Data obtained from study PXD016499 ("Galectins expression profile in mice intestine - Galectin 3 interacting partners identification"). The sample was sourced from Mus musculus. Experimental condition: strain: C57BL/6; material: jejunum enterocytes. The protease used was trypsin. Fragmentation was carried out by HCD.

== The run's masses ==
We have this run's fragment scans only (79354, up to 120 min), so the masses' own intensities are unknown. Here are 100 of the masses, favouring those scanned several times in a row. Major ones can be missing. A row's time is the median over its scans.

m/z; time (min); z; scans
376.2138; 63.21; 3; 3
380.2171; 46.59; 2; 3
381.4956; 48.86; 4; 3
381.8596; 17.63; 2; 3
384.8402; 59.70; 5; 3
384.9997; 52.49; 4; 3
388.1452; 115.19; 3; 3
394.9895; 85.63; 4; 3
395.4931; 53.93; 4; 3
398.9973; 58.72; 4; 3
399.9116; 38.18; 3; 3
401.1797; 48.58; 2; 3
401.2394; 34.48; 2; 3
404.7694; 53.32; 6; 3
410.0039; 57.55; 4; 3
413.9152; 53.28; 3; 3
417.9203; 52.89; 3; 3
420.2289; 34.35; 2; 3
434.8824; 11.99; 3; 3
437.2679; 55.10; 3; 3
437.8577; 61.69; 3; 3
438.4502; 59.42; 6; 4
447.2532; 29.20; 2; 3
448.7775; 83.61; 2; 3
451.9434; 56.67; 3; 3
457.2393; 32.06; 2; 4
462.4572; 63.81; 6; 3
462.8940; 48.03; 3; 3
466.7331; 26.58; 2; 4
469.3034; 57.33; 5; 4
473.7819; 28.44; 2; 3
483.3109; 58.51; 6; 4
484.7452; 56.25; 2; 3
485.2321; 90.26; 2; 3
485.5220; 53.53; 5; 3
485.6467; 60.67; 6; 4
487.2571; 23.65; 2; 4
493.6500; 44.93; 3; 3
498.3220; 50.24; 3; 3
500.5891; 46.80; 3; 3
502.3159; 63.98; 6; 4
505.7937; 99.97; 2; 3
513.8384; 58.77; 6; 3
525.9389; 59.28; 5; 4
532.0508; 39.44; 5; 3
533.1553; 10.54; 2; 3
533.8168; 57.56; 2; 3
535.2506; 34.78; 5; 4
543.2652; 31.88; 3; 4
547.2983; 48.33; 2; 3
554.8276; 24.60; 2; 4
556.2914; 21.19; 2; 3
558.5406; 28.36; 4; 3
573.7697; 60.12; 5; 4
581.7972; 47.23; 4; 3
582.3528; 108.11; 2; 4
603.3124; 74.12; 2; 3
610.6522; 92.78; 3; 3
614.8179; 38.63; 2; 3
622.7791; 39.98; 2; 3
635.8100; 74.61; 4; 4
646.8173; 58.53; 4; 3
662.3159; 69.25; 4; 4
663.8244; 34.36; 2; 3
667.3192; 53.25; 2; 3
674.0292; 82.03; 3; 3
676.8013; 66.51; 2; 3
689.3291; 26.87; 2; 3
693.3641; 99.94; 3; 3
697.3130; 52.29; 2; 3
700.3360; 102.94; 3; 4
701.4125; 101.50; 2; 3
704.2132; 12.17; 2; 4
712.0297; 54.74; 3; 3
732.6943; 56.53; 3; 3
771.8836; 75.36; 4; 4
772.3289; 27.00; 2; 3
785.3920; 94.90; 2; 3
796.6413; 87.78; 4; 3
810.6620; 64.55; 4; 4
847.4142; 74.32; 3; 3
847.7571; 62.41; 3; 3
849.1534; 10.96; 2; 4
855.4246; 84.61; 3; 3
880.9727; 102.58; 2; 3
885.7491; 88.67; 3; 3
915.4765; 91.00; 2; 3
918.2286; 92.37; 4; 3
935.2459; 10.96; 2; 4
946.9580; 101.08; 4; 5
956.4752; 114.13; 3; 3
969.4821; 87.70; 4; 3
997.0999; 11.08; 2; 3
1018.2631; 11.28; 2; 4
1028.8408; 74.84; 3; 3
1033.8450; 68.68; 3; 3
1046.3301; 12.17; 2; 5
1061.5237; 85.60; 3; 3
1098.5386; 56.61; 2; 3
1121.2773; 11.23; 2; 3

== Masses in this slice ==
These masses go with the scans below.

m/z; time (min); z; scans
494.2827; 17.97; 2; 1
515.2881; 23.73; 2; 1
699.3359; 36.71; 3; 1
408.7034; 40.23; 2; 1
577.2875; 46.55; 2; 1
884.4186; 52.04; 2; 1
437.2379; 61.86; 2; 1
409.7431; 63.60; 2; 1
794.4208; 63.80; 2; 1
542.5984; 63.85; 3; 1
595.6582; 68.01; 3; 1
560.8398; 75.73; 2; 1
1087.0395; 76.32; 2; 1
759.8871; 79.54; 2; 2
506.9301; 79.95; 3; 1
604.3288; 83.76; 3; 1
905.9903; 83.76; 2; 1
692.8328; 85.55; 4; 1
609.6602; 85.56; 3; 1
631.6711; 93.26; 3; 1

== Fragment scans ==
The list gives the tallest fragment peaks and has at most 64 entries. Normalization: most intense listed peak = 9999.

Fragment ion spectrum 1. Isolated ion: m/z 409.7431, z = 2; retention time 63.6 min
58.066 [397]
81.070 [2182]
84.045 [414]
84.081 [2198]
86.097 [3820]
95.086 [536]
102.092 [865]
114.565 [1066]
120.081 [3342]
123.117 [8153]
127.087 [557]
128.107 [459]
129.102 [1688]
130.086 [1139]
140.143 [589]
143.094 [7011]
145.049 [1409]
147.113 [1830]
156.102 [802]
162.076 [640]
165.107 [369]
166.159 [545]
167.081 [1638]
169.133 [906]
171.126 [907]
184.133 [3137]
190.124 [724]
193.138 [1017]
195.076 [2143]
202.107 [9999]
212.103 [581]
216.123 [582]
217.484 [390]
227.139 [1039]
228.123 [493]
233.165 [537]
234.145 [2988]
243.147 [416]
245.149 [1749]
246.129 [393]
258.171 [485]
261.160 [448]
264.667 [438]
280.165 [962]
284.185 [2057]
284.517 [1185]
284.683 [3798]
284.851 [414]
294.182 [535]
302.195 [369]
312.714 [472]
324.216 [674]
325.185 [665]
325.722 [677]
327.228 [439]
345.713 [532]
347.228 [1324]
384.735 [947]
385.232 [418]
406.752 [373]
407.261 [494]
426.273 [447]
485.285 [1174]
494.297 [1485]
Peptide matches:
* (+26.02)-QGLFLSK | high
Peak identities: y1 (147.113), y2 (234.145), y3 (347.228), y4 (494.297), b2 (212.103), b3 (325.185), y1-H2O (129.102), y1-NH3 (130.086), b2-NH3 (195.076), a1 (127.087), imm. Q-NH3 (84.045), imm. K-NH3 (84.081), imm. L/I (86.097), imm. F (120.081)

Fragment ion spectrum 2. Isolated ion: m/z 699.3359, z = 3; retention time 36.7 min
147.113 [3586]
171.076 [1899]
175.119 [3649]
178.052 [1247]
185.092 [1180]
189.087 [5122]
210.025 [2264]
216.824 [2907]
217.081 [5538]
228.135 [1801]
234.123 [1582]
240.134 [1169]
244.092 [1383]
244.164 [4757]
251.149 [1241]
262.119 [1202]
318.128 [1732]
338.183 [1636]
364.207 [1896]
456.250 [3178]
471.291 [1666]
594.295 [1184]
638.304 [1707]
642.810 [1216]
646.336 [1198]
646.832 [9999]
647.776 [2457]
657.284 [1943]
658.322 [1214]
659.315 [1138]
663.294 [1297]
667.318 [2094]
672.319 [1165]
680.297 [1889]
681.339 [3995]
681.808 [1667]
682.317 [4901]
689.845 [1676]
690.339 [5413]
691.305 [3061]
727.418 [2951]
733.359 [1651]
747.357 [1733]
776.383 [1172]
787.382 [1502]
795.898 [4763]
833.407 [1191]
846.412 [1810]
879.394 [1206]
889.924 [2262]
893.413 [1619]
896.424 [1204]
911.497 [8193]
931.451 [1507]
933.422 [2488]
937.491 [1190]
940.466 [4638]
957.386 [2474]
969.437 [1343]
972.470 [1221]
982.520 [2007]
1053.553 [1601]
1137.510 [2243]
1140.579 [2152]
Peptide matches:
* SETSTPSEHSAAPSPQVEVR | very high
Peak identities: y1 (175.119), y6 (727.418), y6(2+) (364.207), y8 (911.497), y8(2+) (456.250), y9 (982.520), y10 (1053.553), y11 (1140.579), y14(2+) (747.357), y15(2+) (795.898), y16(2+) (846.412), y17(2+) (889.924), y18(2+) (940.466), b2 (217.081), b3 (318.128), y15-NH3(2+) (787.382), y18-H2O(2+) (931.451), a2 (189.087), int AAP (240.134)

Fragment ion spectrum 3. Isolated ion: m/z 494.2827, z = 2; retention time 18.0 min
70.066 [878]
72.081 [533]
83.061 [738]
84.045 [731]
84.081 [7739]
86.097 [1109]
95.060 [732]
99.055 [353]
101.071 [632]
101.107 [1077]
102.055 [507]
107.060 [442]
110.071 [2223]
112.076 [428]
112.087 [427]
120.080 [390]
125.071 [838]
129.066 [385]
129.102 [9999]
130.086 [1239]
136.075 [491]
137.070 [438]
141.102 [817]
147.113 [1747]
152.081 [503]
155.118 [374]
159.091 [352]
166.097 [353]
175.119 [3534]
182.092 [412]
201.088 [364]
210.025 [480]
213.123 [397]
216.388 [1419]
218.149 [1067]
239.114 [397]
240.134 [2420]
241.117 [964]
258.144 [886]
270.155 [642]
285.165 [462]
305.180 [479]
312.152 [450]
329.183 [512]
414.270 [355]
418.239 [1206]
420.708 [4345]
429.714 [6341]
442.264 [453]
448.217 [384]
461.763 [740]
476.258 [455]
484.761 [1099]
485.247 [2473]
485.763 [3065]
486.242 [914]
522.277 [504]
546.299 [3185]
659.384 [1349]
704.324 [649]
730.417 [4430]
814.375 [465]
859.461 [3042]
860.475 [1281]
Peptide matches:
* KEAIQATAR | very high
Peak identities: y1 (175.119), y4 (418.239), y5 (546.299), y6 (659.384), y7 (730.417), y8 (859.461), b2 (258.144), b3 (329.183), b4 (442.264), b2-H2O (240.134), b2-NH3 (241.117), b3-NH3 (312.152), b4-NH3(2+) (213.123), a1 (101.107), a4 (414.270), p-NH3(2+) (485.763), imm. E-H2O (84.045), imm. K-NH3 (84.081), imm. L/I (86.097), imm. Q (101.071), imm. E (102.055), imm. R-NH3 (112.087)

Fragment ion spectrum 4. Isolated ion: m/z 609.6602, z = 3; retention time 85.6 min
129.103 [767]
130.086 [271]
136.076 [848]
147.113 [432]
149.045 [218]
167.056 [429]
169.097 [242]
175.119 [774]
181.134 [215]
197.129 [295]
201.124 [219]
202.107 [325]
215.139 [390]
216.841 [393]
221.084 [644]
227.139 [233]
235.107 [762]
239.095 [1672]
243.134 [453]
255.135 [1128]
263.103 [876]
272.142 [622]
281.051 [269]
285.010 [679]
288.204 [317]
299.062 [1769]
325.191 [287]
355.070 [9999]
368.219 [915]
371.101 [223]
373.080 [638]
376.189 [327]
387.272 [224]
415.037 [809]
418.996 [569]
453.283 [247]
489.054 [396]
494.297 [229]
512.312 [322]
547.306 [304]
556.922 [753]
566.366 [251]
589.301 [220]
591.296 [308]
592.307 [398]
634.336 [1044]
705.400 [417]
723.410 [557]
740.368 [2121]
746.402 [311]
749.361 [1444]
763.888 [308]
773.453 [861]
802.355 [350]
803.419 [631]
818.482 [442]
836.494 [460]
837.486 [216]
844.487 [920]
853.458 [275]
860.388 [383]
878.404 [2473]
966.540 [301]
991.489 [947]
Peptide matches:
* (+42.01)-VEKIPGGIIEDSC(+57.02)VLR | high
Peak identities: y1 (175.119), y2 (288.204), y3 (387.272), y4 (547.306), y5 (634.336), y6 (749.361), y7 (878.404), y8 (991.489), b4 (512.312), b7 (723.410), b8 (836.494), y7-H2O (860.388), b4-H2O (494.297), b7-H2O (705.400), b8-H2O (818.482), a2 (243.134)

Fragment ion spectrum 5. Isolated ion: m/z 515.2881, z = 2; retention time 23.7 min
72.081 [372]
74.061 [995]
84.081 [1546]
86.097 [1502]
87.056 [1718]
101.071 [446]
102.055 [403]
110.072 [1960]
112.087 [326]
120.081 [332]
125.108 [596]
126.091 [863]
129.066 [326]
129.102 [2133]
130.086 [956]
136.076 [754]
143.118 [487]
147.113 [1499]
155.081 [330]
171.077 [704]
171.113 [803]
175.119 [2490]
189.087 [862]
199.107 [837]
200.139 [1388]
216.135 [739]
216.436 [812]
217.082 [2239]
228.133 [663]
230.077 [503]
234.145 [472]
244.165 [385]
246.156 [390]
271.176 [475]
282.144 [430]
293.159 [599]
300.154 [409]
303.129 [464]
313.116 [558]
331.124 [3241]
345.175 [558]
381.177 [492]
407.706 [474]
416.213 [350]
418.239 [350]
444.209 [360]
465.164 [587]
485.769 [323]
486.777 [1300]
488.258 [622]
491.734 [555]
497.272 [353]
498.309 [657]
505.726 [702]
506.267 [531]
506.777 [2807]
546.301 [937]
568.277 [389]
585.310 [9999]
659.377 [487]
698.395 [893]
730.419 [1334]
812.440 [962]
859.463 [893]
Compared with scan 3, this peptide measures about 42.01 Da heavier. Recurring here: that scan's y1, y4, y5, y6, y7 and y8. Shifted by that mass: that scan's b2 to 300.154.
Peptide matches:
* (+42.01)-KEAIQATAR | high
Peak identities: y1 (175.119), y2 (246.156), y4 (418.239), y5 (546.301), y6 (659.377), y7 (730.419), y8 (859.463), b1 (171.113), b2 (300.154), b2-H2O (282.144), a1 (143.118), p-NH3(2+) (506.777), imm. T (74.061), imm. K-NH3 (84.081), imm. L/I (86.097), imm. Q (101.071), imm. E (102.055), imm. R-NH3 (112.087)

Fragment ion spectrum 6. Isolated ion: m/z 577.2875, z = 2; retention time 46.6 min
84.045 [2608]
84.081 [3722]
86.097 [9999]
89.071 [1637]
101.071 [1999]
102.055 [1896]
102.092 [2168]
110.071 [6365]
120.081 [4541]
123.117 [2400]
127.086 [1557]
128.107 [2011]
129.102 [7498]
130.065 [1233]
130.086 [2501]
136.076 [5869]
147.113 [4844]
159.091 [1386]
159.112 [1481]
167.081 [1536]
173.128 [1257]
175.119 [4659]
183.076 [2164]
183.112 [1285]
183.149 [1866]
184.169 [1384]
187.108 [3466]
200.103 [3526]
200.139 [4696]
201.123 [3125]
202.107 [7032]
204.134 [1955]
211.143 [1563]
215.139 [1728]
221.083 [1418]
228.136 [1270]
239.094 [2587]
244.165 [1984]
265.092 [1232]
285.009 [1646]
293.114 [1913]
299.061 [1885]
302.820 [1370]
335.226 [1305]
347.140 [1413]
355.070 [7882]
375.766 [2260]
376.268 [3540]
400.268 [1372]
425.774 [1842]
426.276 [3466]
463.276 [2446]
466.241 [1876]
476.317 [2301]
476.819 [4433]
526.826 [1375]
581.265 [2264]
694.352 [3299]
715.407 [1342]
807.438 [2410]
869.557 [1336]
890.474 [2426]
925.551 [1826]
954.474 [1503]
Peptide matches:
* AQM(+15.99)LLDQYR | very high
Peak identities: y1 (175.119), y3 (466.241), y4 (581.265), y5 (694.352), y6 (807.438), y7 (954.474), b2 (200.103), b3 (347.140), y7-CH4SO (890.474), b2-NH3 (183.076), imm. Q-NH3 (84.045), imm. L/I (86.097), imm. Q (101.071), imm. Y (136.076)

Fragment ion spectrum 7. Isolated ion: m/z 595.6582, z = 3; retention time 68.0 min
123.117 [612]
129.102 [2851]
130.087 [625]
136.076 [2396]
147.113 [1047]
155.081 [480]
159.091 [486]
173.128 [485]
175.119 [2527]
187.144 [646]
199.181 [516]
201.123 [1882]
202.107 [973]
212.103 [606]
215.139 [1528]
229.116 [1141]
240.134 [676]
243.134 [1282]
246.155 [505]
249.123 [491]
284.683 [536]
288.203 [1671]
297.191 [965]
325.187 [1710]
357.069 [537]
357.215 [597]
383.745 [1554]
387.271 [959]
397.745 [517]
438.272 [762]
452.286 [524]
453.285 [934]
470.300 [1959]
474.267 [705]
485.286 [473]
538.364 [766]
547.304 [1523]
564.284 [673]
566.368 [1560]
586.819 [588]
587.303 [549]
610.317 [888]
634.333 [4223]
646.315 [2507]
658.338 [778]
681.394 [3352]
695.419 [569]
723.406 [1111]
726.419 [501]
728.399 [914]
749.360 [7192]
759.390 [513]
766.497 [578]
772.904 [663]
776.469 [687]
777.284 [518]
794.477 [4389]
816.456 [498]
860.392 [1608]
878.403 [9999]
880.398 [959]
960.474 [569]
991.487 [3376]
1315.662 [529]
Relative to scan 4, the neutral mass is about 42.01 Da lighter. Shared peaks include scan 4's y1, y2, y3, y4, y5, y6, y7 and y8. Moved by the same mass: scan 4's b4 to 470.300, b7 to 681.394, b8 to 794.477.
Peptide matches:
* VEKIPGGIIEDSC(+57.02)VLR | very high
Peak identities: y1 (175.119), y2 (288.203), y3 (387.271), y4 (547.304), y5 (634.333), y6 (749.360), y7 (878.403), y8 (991.487), y12 (1315.662), y12(2+) (658.338), b2 (229.116), b3 (357.215), b4 (470.300), b7 (681.394), b8 (794.477), b8(2+) (397.745), y7-H2O (860.392), b4-H2O (452.286), b8-H2O (776.469), a2 (201.123), int PG (155.081), int PGG (212.103), int IE-CO (215.139), int IE (243.134), int IPGG (325.187), int PGGII (438.272)

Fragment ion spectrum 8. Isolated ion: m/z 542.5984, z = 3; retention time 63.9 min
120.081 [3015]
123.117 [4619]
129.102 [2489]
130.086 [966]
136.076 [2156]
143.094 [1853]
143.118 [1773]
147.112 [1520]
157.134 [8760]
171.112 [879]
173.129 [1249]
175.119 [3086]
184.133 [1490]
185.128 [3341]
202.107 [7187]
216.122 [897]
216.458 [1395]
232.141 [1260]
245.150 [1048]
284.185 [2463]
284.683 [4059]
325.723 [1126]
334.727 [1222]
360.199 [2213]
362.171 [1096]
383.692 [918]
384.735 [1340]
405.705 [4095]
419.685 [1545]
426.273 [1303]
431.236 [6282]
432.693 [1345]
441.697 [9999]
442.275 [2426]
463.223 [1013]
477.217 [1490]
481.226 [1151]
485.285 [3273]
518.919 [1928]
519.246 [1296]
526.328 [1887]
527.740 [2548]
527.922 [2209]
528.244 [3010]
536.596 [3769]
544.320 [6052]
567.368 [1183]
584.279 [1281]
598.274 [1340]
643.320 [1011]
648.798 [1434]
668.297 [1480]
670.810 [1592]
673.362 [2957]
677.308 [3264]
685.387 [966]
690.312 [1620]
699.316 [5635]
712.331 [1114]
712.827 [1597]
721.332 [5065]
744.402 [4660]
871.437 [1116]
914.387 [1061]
Peptide matches:
* ALTTQLTDAELAQGR + a calcium ion in place of two protons (+37.947 Da) (site open) | high
Peak identities: y1 (175.119), y2 (232.141), y3 (360.199), y4 (431.236), y4(2+) (216.122), y5 (544.320), y6 (673.362), y7 (744.402), y12(2+) (670.810), y13(2+) (721.332), y13(3+) (481.226), y14(3+) (518.919), b2 (185.128), y13-H2O(2+) (712.331), y13-NH3(2+) (712.827), a2 (157.134), p-H2O(3+) (536.596)

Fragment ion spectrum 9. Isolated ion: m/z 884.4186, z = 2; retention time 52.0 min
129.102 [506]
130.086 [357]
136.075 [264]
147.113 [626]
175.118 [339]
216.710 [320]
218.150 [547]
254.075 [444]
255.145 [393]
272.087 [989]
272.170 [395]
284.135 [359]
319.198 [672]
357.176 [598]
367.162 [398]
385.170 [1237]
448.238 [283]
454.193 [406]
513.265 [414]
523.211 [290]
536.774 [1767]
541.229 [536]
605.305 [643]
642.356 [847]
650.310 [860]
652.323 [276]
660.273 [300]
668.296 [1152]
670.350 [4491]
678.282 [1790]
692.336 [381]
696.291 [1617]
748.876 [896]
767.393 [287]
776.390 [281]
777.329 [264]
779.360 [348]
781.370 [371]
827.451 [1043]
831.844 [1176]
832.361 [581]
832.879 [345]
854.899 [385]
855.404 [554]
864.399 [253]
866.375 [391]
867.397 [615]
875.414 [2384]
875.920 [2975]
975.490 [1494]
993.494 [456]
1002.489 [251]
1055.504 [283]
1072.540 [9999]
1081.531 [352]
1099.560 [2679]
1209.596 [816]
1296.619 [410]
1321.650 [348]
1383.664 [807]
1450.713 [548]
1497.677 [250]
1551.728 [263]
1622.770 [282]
Peptide matches:
* (+42.01)-NDISSHPPVEGSYAPR | moderate
Peak identities: y1 (175.118), y2 (272.170), y7 (779.360), y9 (975.490), y10 (1072.540), y10(2+) (536.774), y11 (1209.596), y11(2+) (605.305), y12 (1296.619), y13 (1383.664), y13(2+) (692.336), y14(2+) (748.876), b2 (272.087), b3 (385.170), b6 (696.291), y2-NH3 (255.145), y10-NH3 (1055.504), b2-H2O (254.075), b3-H2O (367.162), b4-H2O (454.193), b5-H2O (541.229), b6-H2O (678.282), a3 (357.176), a6 (668.296), p-H2O(2+) (875.414), imm. Y (136.075), p-H2O(2+) 13C (875.920)

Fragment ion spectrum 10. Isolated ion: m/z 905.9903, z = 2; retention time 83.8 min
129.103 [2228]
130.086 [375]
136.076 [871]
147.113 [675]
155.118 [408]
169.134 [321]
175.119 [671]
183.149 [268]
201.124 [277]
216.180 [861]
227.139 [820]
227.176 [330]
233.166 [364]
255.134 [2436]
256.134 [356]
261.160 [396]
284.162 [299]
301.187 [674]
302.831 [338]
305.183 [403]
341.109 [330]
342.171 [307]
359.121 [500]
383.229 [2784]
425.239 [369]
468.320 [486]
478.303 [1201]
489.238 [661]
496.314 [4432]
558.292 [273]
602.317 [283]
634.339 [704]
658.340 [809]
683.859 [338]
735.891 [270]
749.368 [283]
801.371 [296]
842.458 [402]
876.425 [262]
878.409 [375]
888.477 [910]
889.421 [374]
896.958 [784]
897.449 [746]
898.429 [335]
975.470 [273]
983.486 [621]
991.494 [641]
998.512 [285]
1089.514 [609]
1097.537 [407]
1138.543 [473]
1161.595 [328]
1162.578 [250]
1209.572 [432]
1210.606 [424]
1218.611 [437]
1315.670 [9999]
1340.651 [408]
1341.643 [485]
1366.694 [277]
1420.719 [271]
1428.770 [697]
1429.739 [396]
Against scan 7, the neutral mass is about 26.01 Da heavier. Recurring here: that scan's y1, y5, y6, y7, y8, y12 and y12(2+). Moved by the same mass: that scan's b2 to 255.134, b3 to 383.229, b4 to 496.314.
Peptide matches:
* (+26.02)-VEKIPGGIIEDSC(+57.02)VLR | high
Peak identities: y1 (175.119), y5 (634.339), y6 (749.368), y7 (878.409), y8 (991.494), y10 (1161.595), y11 (1218.611), y12 (1315.670), y12(2+) (658.340), y13 (1428.770), b2 (255.134), b3 (383.229), b4 (496.314), b4-H2O (478.303), a2 (227.139), a4 (468.320), int II (227.176)

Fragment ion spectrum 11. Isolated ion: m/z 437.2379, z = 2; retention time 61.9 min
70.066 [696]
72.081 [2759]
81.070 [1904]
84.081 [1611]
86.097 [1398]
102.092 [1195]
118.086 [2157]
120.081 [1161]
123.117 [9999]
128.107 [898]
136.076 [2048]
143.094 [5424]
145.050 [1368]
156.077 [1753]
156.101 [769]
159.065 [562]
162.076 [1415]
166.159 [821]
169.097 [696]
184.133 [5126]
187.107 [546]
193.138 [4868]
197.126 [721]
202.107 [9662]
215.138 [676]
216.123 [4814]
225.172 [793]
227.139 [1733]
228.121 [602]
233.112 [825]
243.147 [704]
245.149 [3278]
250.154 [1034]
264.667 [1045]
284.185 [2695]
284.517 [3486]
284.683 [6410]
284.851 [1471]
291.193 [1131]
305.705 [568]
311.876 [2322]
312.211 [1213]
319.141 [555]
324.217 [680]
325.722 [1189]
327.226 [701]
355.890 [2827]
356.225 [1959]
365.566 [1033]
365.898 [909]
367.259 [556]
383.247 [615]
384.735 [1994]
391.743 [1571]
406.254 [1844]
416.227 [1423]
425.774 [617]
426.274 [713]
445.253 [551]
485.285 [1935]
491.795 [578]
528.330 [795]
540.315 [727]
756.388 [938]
Peptide matches:
* (+42.01)-LRVETDV | very low
Peak identities: y1 (118.086), y2 (233.112), b1 (156.101), b4 (540.315), b6 (756.388), a1 (128.107), imm. V (72.081), imm. L/I (86.097)

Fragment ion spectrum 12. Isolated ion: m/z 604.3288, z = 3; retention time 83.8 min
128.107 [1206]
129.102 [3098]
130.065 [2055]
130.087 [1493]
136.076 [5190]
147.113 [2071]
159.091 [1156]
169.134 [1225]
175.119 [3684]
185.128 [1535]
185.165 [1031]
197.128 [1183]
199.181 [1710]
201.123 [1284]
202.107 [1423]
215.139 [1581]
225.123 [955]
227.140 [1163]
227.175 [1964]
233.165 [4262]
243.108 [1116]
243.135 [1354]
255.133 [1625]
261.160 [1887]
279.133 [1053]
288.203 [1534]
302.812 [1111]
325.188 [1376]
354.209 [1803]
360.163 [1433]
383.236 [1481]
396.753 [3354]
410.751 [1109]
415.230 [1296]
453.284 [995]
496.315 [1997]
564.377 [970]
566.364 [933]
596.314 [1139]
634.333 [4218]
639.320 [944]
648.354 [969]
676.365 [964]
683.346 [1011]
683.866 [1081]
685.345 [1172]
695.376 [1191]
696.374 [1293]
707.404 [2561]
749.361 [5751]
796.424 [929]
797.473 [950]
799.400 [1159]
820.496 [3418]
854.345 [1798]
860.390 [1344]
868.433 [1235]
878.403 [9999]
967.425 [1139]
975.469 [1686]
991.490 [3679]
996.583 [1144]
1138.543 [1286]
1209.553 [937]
The same neutral mass as scan 10, in a different charge state and at about the same time. Recurring here: that scan's b2, b4, y1, y5, y6, y7 and y8.
Peptide matches:
* (+26.02)-VEKIPGGIIEDSC(+57.02)VLR | high
Peak identities: y1 (175.119), y2 (288.203), y5 (634.333), y6 (749.361), y7 (878.403), y8 (991.490), b2 (255.133), b4 (496.315), b7 (707.404), b7(2+) (354.209), b8 (820.496), b8(2+) (410.751), y7-H2O (860.390), a2 (227.140), int IPGG (325.188)

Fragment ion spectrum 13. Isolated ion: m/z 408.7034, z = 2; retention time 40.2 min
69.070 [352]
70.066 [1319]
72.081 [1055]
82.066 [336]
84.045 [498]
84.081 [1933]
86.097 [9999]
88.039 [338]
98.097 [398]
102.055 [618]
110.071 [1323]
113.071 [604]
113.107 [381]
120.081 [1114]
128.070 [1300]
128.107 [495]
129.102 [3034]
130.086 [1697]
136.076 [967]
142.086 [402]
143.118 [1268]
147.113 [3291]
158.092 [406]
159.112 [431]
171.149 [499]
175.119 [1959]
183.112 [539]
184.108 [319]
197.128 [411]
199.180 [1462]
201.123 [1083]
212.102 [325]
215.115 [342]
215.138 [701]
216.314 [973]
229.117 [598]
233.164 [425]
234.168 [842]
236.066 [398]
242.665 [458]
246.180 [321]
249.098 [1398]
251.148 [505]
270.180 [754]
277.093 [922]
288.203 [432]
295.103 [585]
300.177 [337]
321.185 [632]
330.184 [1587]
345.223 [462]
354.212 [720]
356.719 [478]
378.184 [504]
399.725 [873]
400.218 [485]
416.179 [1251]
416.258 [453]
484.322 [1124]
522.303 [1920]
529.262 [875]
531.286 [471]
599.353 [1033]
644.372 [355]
Peptide matches: unidentified

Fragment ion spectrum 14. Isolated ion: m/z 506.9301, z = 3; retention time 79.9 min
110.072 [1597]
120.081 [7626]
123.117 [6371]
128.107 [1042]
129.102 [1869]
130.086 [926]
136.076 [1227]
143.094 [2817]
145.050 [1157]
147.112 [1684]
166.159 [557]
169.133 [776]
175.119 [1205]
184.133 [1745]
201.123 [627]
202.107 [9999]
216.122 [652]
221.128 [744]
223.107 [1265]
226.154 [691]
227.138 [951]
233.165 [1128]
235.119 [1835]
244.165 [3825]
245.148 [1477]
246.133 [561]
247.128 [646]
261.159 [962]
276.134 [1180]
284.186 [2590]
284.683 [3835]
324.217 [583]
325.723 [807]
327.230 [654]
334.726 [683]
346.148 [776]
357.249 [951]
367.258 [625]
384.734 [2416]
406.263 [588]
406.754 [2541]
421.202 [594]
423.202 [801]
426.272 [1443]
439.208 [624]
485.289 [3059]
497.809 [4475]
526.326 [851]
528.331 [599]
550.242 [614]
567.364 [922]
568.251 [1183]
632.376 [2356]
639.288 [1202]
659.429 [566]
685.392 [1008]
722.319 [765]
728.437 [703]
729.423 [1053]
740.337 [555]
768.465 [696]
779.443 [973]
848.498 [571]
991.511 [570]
Peptide matches:
* HPGFEATFFQLPK | very high
Peak identities: y1 (147.112), y2 (244.165), y3 (357.249), y5 (632.376), y6 (779.443), b2 (235.119), b4 (439.208), b5 (568.251), b6 (639.288), b7 (740.337), y1-H2O (129.102), y1-NH3 (130.086), y2-H2O (226.154), y2-NH3 (227.138), b4-H2O (421.202), b5-H2O (550.242), b7-H2O (722.319), int FFQ (423.202), imm. H (110.072), imm. F (120.081)

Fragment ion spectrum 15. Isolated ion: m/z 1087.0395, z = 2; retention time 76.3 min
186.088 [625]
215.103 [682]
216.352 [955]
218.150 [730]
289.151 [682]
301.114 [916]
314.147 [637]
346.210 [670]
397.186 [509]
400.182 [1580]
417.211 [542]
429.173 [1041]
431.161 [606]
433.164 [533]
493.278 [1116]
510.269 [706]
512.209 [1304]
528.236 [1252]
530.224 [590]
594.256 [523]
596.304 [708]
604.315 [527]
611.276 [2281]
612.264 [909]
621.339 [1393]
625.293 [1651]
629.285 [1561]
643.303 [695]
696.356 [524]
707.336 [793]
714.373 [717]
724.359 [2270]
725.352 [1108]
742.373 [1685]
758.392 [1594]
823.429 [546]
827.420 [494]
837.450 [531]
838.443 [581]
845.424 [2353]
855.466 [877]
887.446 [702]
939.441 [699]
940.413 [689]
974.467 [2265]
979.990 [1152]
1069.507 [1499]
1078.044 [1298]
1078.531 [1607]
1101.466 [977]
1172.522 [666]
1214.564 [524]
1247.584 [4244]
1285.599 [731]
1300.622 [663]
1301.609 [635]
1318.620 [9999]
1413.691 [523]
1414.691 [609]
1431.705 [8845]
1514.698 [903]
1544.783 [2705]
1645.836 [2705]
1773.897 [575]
Peptide matches:
* VDGQQTIIAC(+57.02)IESHQFQAK | very high
Peak identities: y2 (218.150), y3 (346.210), y4 (493.278), y5 (621.339), y6 (758.392), y7 (845.424), y8 (974.467), y10 (1247.584), y11 (1318.620), y12 (1431.705), y13 (1544.783), y14 (1645.836), y14(2+) (823.429), y15 (1773.897), y15(2+) (887.446), y17(2+) (979.990), b2 (215.103), b4 (400.182), b5 (528.236), b6 (629.285), b7 (742.373), b8 (855.466), y5-NH3 (604.315), y7-H2O (827.420), y11-H2O (1300.622), y11-NH3 (1301.609), y12-H2O (1413.691), y12-NH3 (1414.691), b6-H2O (611.276), b6-NH3 (612.264), b7-H2O (724.359), b7-NH3 (725.352), b8-H2O (837.450), b8-NH3 (838.443), b10-NH3 (1069.507), a7 (714.373), p-H2O(2+) (1078.044), p-NH3(2+) (1078.531), int GQ (186.088), int DGQ (301.114), int GQQ (314.147), int DGQQ (429.173)

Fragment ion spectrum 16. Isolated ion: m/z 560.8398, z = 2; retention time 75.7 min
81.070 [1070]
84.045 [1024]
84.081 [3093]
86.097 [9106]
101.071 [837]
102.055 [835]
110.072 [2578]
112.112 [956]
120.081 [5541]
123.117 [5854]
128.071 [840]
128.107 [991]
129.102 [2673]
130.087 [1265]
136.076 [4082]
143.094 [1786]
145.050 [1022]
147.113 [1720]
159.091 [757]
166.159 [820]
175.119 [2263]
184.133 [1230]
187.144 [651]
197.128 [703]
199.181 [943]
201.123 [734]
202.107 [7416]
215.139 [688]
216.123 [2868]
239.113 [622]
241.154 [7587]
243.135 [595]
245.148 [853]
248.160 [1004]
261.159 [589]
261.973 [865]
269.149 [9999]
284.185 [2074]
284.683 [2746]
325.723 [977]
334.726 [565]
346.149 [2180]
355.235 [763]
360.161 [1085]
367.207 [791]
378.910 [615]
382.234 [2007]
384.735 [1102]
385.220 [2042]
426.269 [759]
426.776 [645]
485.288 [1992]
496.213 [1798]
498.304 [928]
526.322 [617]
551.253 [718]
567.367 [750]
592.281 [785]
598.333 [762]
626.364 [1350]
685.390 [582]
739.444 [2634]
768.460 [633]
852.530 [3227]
Peptide matches:
* (+26.02)-LEILQIHTK | high
Peak identities: y1 (147.113), y2 (248.160), y3 (385.220), y4 (498.304), y5 (626.364), y6 (739.444), y7 (852.530), b2 (269.149), b3 (382.234), y1-H2O (129.102), y1-NH3 (130.087), y3-H2O (367.207), a1 (112.112), a2 (241.154), int ILQ (355.235), imm. E-H2O (84.045), imm. K-NH3 (84.081), imm. L/I (86.097), imm. Q (101.071), imm. E (102.055), imm. H (110.072)

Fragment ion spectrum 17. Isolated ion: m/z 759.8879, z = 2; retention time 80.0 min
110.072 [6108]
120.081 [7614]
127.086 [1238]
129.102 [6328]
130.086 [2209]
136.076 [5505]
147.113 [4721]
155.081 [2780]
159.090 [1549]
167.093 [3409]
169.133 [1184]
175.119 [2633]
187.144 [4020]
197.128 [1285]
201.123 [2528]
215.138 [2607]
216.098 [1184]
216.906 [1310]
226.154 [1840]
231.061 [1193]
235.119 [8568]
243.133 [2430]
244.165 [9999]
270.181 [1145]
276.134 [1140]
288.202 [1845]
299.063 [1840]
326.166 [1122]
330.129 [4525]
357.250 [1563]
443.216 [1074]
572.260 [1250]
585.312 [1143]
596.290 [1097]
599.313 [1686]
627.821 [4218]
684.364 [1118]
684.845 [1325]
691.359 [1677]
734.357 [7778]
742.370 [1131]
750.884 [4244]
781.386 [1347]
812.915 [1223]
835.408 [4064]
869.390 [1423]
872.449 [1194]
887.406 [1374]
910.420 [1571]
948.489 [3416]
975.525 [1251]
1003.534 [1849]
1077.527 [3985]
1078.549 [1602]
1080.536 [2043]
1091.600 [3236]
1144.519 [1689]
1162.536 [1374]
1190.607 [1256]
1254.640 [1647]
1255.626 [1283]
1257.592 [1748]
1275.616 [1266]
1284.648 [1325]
The same neutral mass as scan 14, at another charge and at about the same time. Recurring here: that scan's b2, y1, y2 and y3.
Peptide matches:
* HPGFEATFFQLPK | very high
Peak identities: y1 (147.113), y2 (244.165), y3 (357.250), y11 (1284.648), y12(2+) (691.359), b2 (235.119), b8 (887.406), b10 (1162.536), b11 (1275.616), y1-H2O (129.102), y1-NH3 (130.086), y2-H2O (226.154), b8-H2O (869.390), b10-H2O (1144.519), b11-H2O (1257.592), p-H2O(2+) (750.884), imm. H (110.072), imm. F (120.081)

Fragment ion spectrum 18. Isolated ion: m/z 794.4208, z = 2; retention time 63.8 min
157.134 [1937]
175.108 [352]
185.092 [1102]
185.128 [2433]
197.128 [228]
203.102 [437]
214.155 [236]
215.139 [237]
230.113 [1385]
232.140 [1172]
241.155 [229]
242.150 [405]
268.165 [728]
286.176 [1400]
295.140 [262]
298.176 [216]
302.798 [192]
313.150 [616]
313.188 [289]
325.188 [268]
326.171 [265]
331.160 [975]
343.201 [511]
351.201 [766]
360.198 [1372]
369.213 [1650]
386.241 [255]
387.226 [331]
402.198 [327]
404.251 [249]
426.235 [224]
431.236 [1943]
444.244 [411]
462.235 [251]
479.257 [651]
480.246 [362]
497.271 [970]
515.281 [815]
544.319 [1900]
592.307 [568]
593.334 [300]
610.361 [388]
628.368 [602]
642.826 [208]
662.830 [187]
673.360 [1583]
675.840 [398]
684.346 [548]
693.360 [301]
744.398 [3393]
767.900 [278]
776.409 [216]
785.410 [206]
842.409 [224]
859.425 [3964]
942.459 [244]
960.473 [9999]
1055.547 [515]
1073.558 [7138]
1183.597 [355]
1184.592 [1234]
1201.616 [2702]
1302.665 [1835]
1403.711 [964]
Against scan 8, this peptide measures about 37.95 Da lighter. Shared peaks include that scan's b2, y2, y3, y4, y5, y6 and y7.
Peptide matches:
* ALTTQLTDAELAQGR | very high
Peak identities: y2 (232.140), y3 (360.198), y4 (431.236), y5 (544.319), y6 (673.360), y7 (744.398), y8 (859.425), y9 (960.473), y10 (1073.558), y11 (1201.616), y12 (1302.665), y13 (1403.711), b2 (185.128), b3 (286.176), b4 (387.226), b5 (515.281), b6 (628.368), y9-H2O (942.459), y10-H2O (1055.547), y11-H2O (1183.597), y11-NH3 (1184.592), y11-H2O(2+) (592.307), y12-H2O(2+) (642.826), y13-H2O(2+) (693.360), b3-H2O (268.165), b4-H2O (369.213), b5-H2O (497.271), b6-H2O (610.361), a2 (157.134), p-H2O(2+) (785.410), int TT-CO (175.108), int TT-H2O (185.092), int LT-H2O (197.128), int TT (203.102), int QL-CO (214.155), int LT (215.139), int TQ (230.113), int QL (242.150), int TTQ-H2O (313.150), int LAQ (313.188), int TTQ (331.160), int LTTQ (444.244)

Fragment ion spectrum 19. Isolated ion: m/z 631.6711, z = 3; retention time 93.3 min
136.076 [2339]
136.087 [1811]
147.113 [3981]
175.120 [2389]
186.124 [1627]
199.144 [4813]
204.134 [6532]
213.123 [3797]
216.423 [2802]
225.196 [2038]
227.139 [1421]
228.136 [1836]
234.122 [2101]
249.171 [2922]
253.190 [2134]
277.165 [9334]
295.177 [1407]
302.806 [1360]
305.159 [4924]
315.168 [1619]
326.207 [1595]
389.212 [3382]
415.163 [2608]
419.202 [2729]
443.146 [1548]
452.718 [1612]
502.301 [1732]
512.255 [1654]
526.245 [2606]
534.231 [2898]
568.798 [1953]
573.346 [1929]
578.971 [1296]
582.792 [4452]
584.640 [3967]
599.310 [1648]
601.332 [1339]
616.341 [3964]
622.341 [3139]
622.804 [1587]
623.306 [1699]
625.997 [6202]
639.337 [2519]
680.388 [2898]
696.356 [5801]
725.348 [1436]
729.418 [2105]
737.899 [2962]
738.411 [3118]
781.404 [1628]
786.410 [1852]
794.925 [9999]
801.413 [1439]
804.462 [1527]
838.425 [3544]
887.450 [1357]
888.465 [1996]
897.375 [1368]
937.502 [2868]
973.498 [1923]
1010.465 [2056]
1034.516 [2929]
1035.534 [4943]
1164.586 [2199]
Peptide matches:
* NIHFVNPAGDLVNLNQK | high
Peak identities: y1 (147.113), y3 (389.212), y4 (502.301), y5 (616.341), b2 (228.136), b4 (512.255), b12(2+) (639.337), b13(2+) (696.356), y5-NH3 (599.310), b15-NH3(2+) (801.413), p-NH3(3+) (625.997)

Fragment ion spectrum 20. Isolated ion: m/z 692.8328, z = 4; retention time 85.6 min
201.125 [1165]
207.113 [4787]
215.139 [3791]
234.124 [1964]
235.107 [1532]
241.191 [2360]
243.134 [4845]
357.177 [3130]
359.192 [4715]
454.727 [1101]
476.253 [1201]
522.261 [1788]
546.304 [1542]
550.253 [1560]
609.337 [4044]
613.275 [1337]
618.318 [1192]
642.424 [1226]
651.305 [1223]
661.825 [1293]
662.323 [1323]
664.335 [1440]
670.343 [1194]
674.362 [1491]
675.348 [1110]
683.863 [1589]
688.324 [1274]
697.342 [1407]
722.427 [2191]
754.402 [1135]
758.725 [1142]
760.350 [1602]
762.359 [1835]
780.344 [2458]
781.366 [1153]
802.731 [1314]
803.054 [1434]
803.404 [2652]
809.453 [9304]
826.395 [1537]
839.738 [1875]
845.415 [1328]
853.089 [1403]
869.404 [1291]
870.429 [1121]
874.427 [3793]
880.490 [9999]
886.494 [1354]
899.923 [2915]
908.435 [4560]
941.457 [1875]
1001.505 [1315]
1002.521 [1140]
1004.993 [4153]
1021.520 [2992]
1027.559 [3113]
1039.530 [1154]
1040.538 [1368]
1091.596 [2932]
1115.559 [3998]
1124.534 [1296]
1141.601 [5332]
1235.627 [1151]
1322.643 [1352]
Peptide matches:
* FSQM(+15.99)LHPIFEEASDVIKEEYPDK | very high
Peak identities: y3 (359.192), y4 (522.261), y5 (651.305), y6 (780.344), y7 (908.435), y7(2+) (454.727), y8 (1021.520), y10 (1235.627), y10(2+) (618.318), y11 (1322.643), y11(2+) (661.825), y12(2+) (697.342), y14(2+) (826.395), y15(2+) (899.923), y17(2+) (1004.993), y17(3+) (670.343), y20(3+) (802.731), y21(3+) (845.415), y22(3+) (874.427), b2 (235.107), b6 (760.350), b11(2+) (688.324), a2 (207.113), int KEEY (550.253), y11(2+) 13C (662.323)

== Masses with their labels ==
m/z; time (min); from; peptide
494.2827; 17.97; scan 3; KEAIQATAR
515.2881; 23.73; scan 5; (+42.01)-KEAIQATAR
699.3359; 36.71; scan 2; SETSTPSEHSAAPSPQVEVR
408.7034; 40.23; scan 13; unassigned
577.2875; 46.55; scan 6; AQM(+15.99)LLDQYR
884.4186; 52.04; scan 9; (+42.01)-NDISSHPPVEGSYAPR (uncertain)
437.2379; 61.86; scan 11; (+42.01)-LRVETDV (only a guess)
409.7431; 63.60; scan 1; (+26.02)-QGLFLSK
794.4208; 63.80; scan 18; ALTTQLTDAELAQGR
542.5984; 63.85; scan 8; ALTTQLTDAELAQGR and a calcium ion in place of two protons (+37.947 Da), position not fixed by the fragments
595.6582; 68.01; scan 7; VEKIPGGIIEDSC(+57.02)VLR
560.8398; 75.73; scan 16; (+26.02)-LEILQIHTK
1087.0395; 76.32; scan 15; VDGQQTIIAC(+57.02)IESHQFQAK
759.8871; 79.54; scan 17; HPGFEATFFQLPK
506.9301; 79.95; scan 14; HPGFEATFFQLPK
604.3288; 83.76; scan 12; (+26.02)-VEKIPGGIIEDSC(+57.02)VLR
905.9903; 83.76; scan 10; (+26.02)-VEKIPGGIIEDSC(+57.02)VLR
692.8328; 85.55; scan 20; FSQM(+15.99)LHPIFEEASDVIKEEYPDK
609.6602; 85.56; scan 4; (+42.01)-VEKIPGGIIEDSC(+57.02)VLR
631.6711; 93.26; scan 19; NIHFVNPAGDLVNLNQK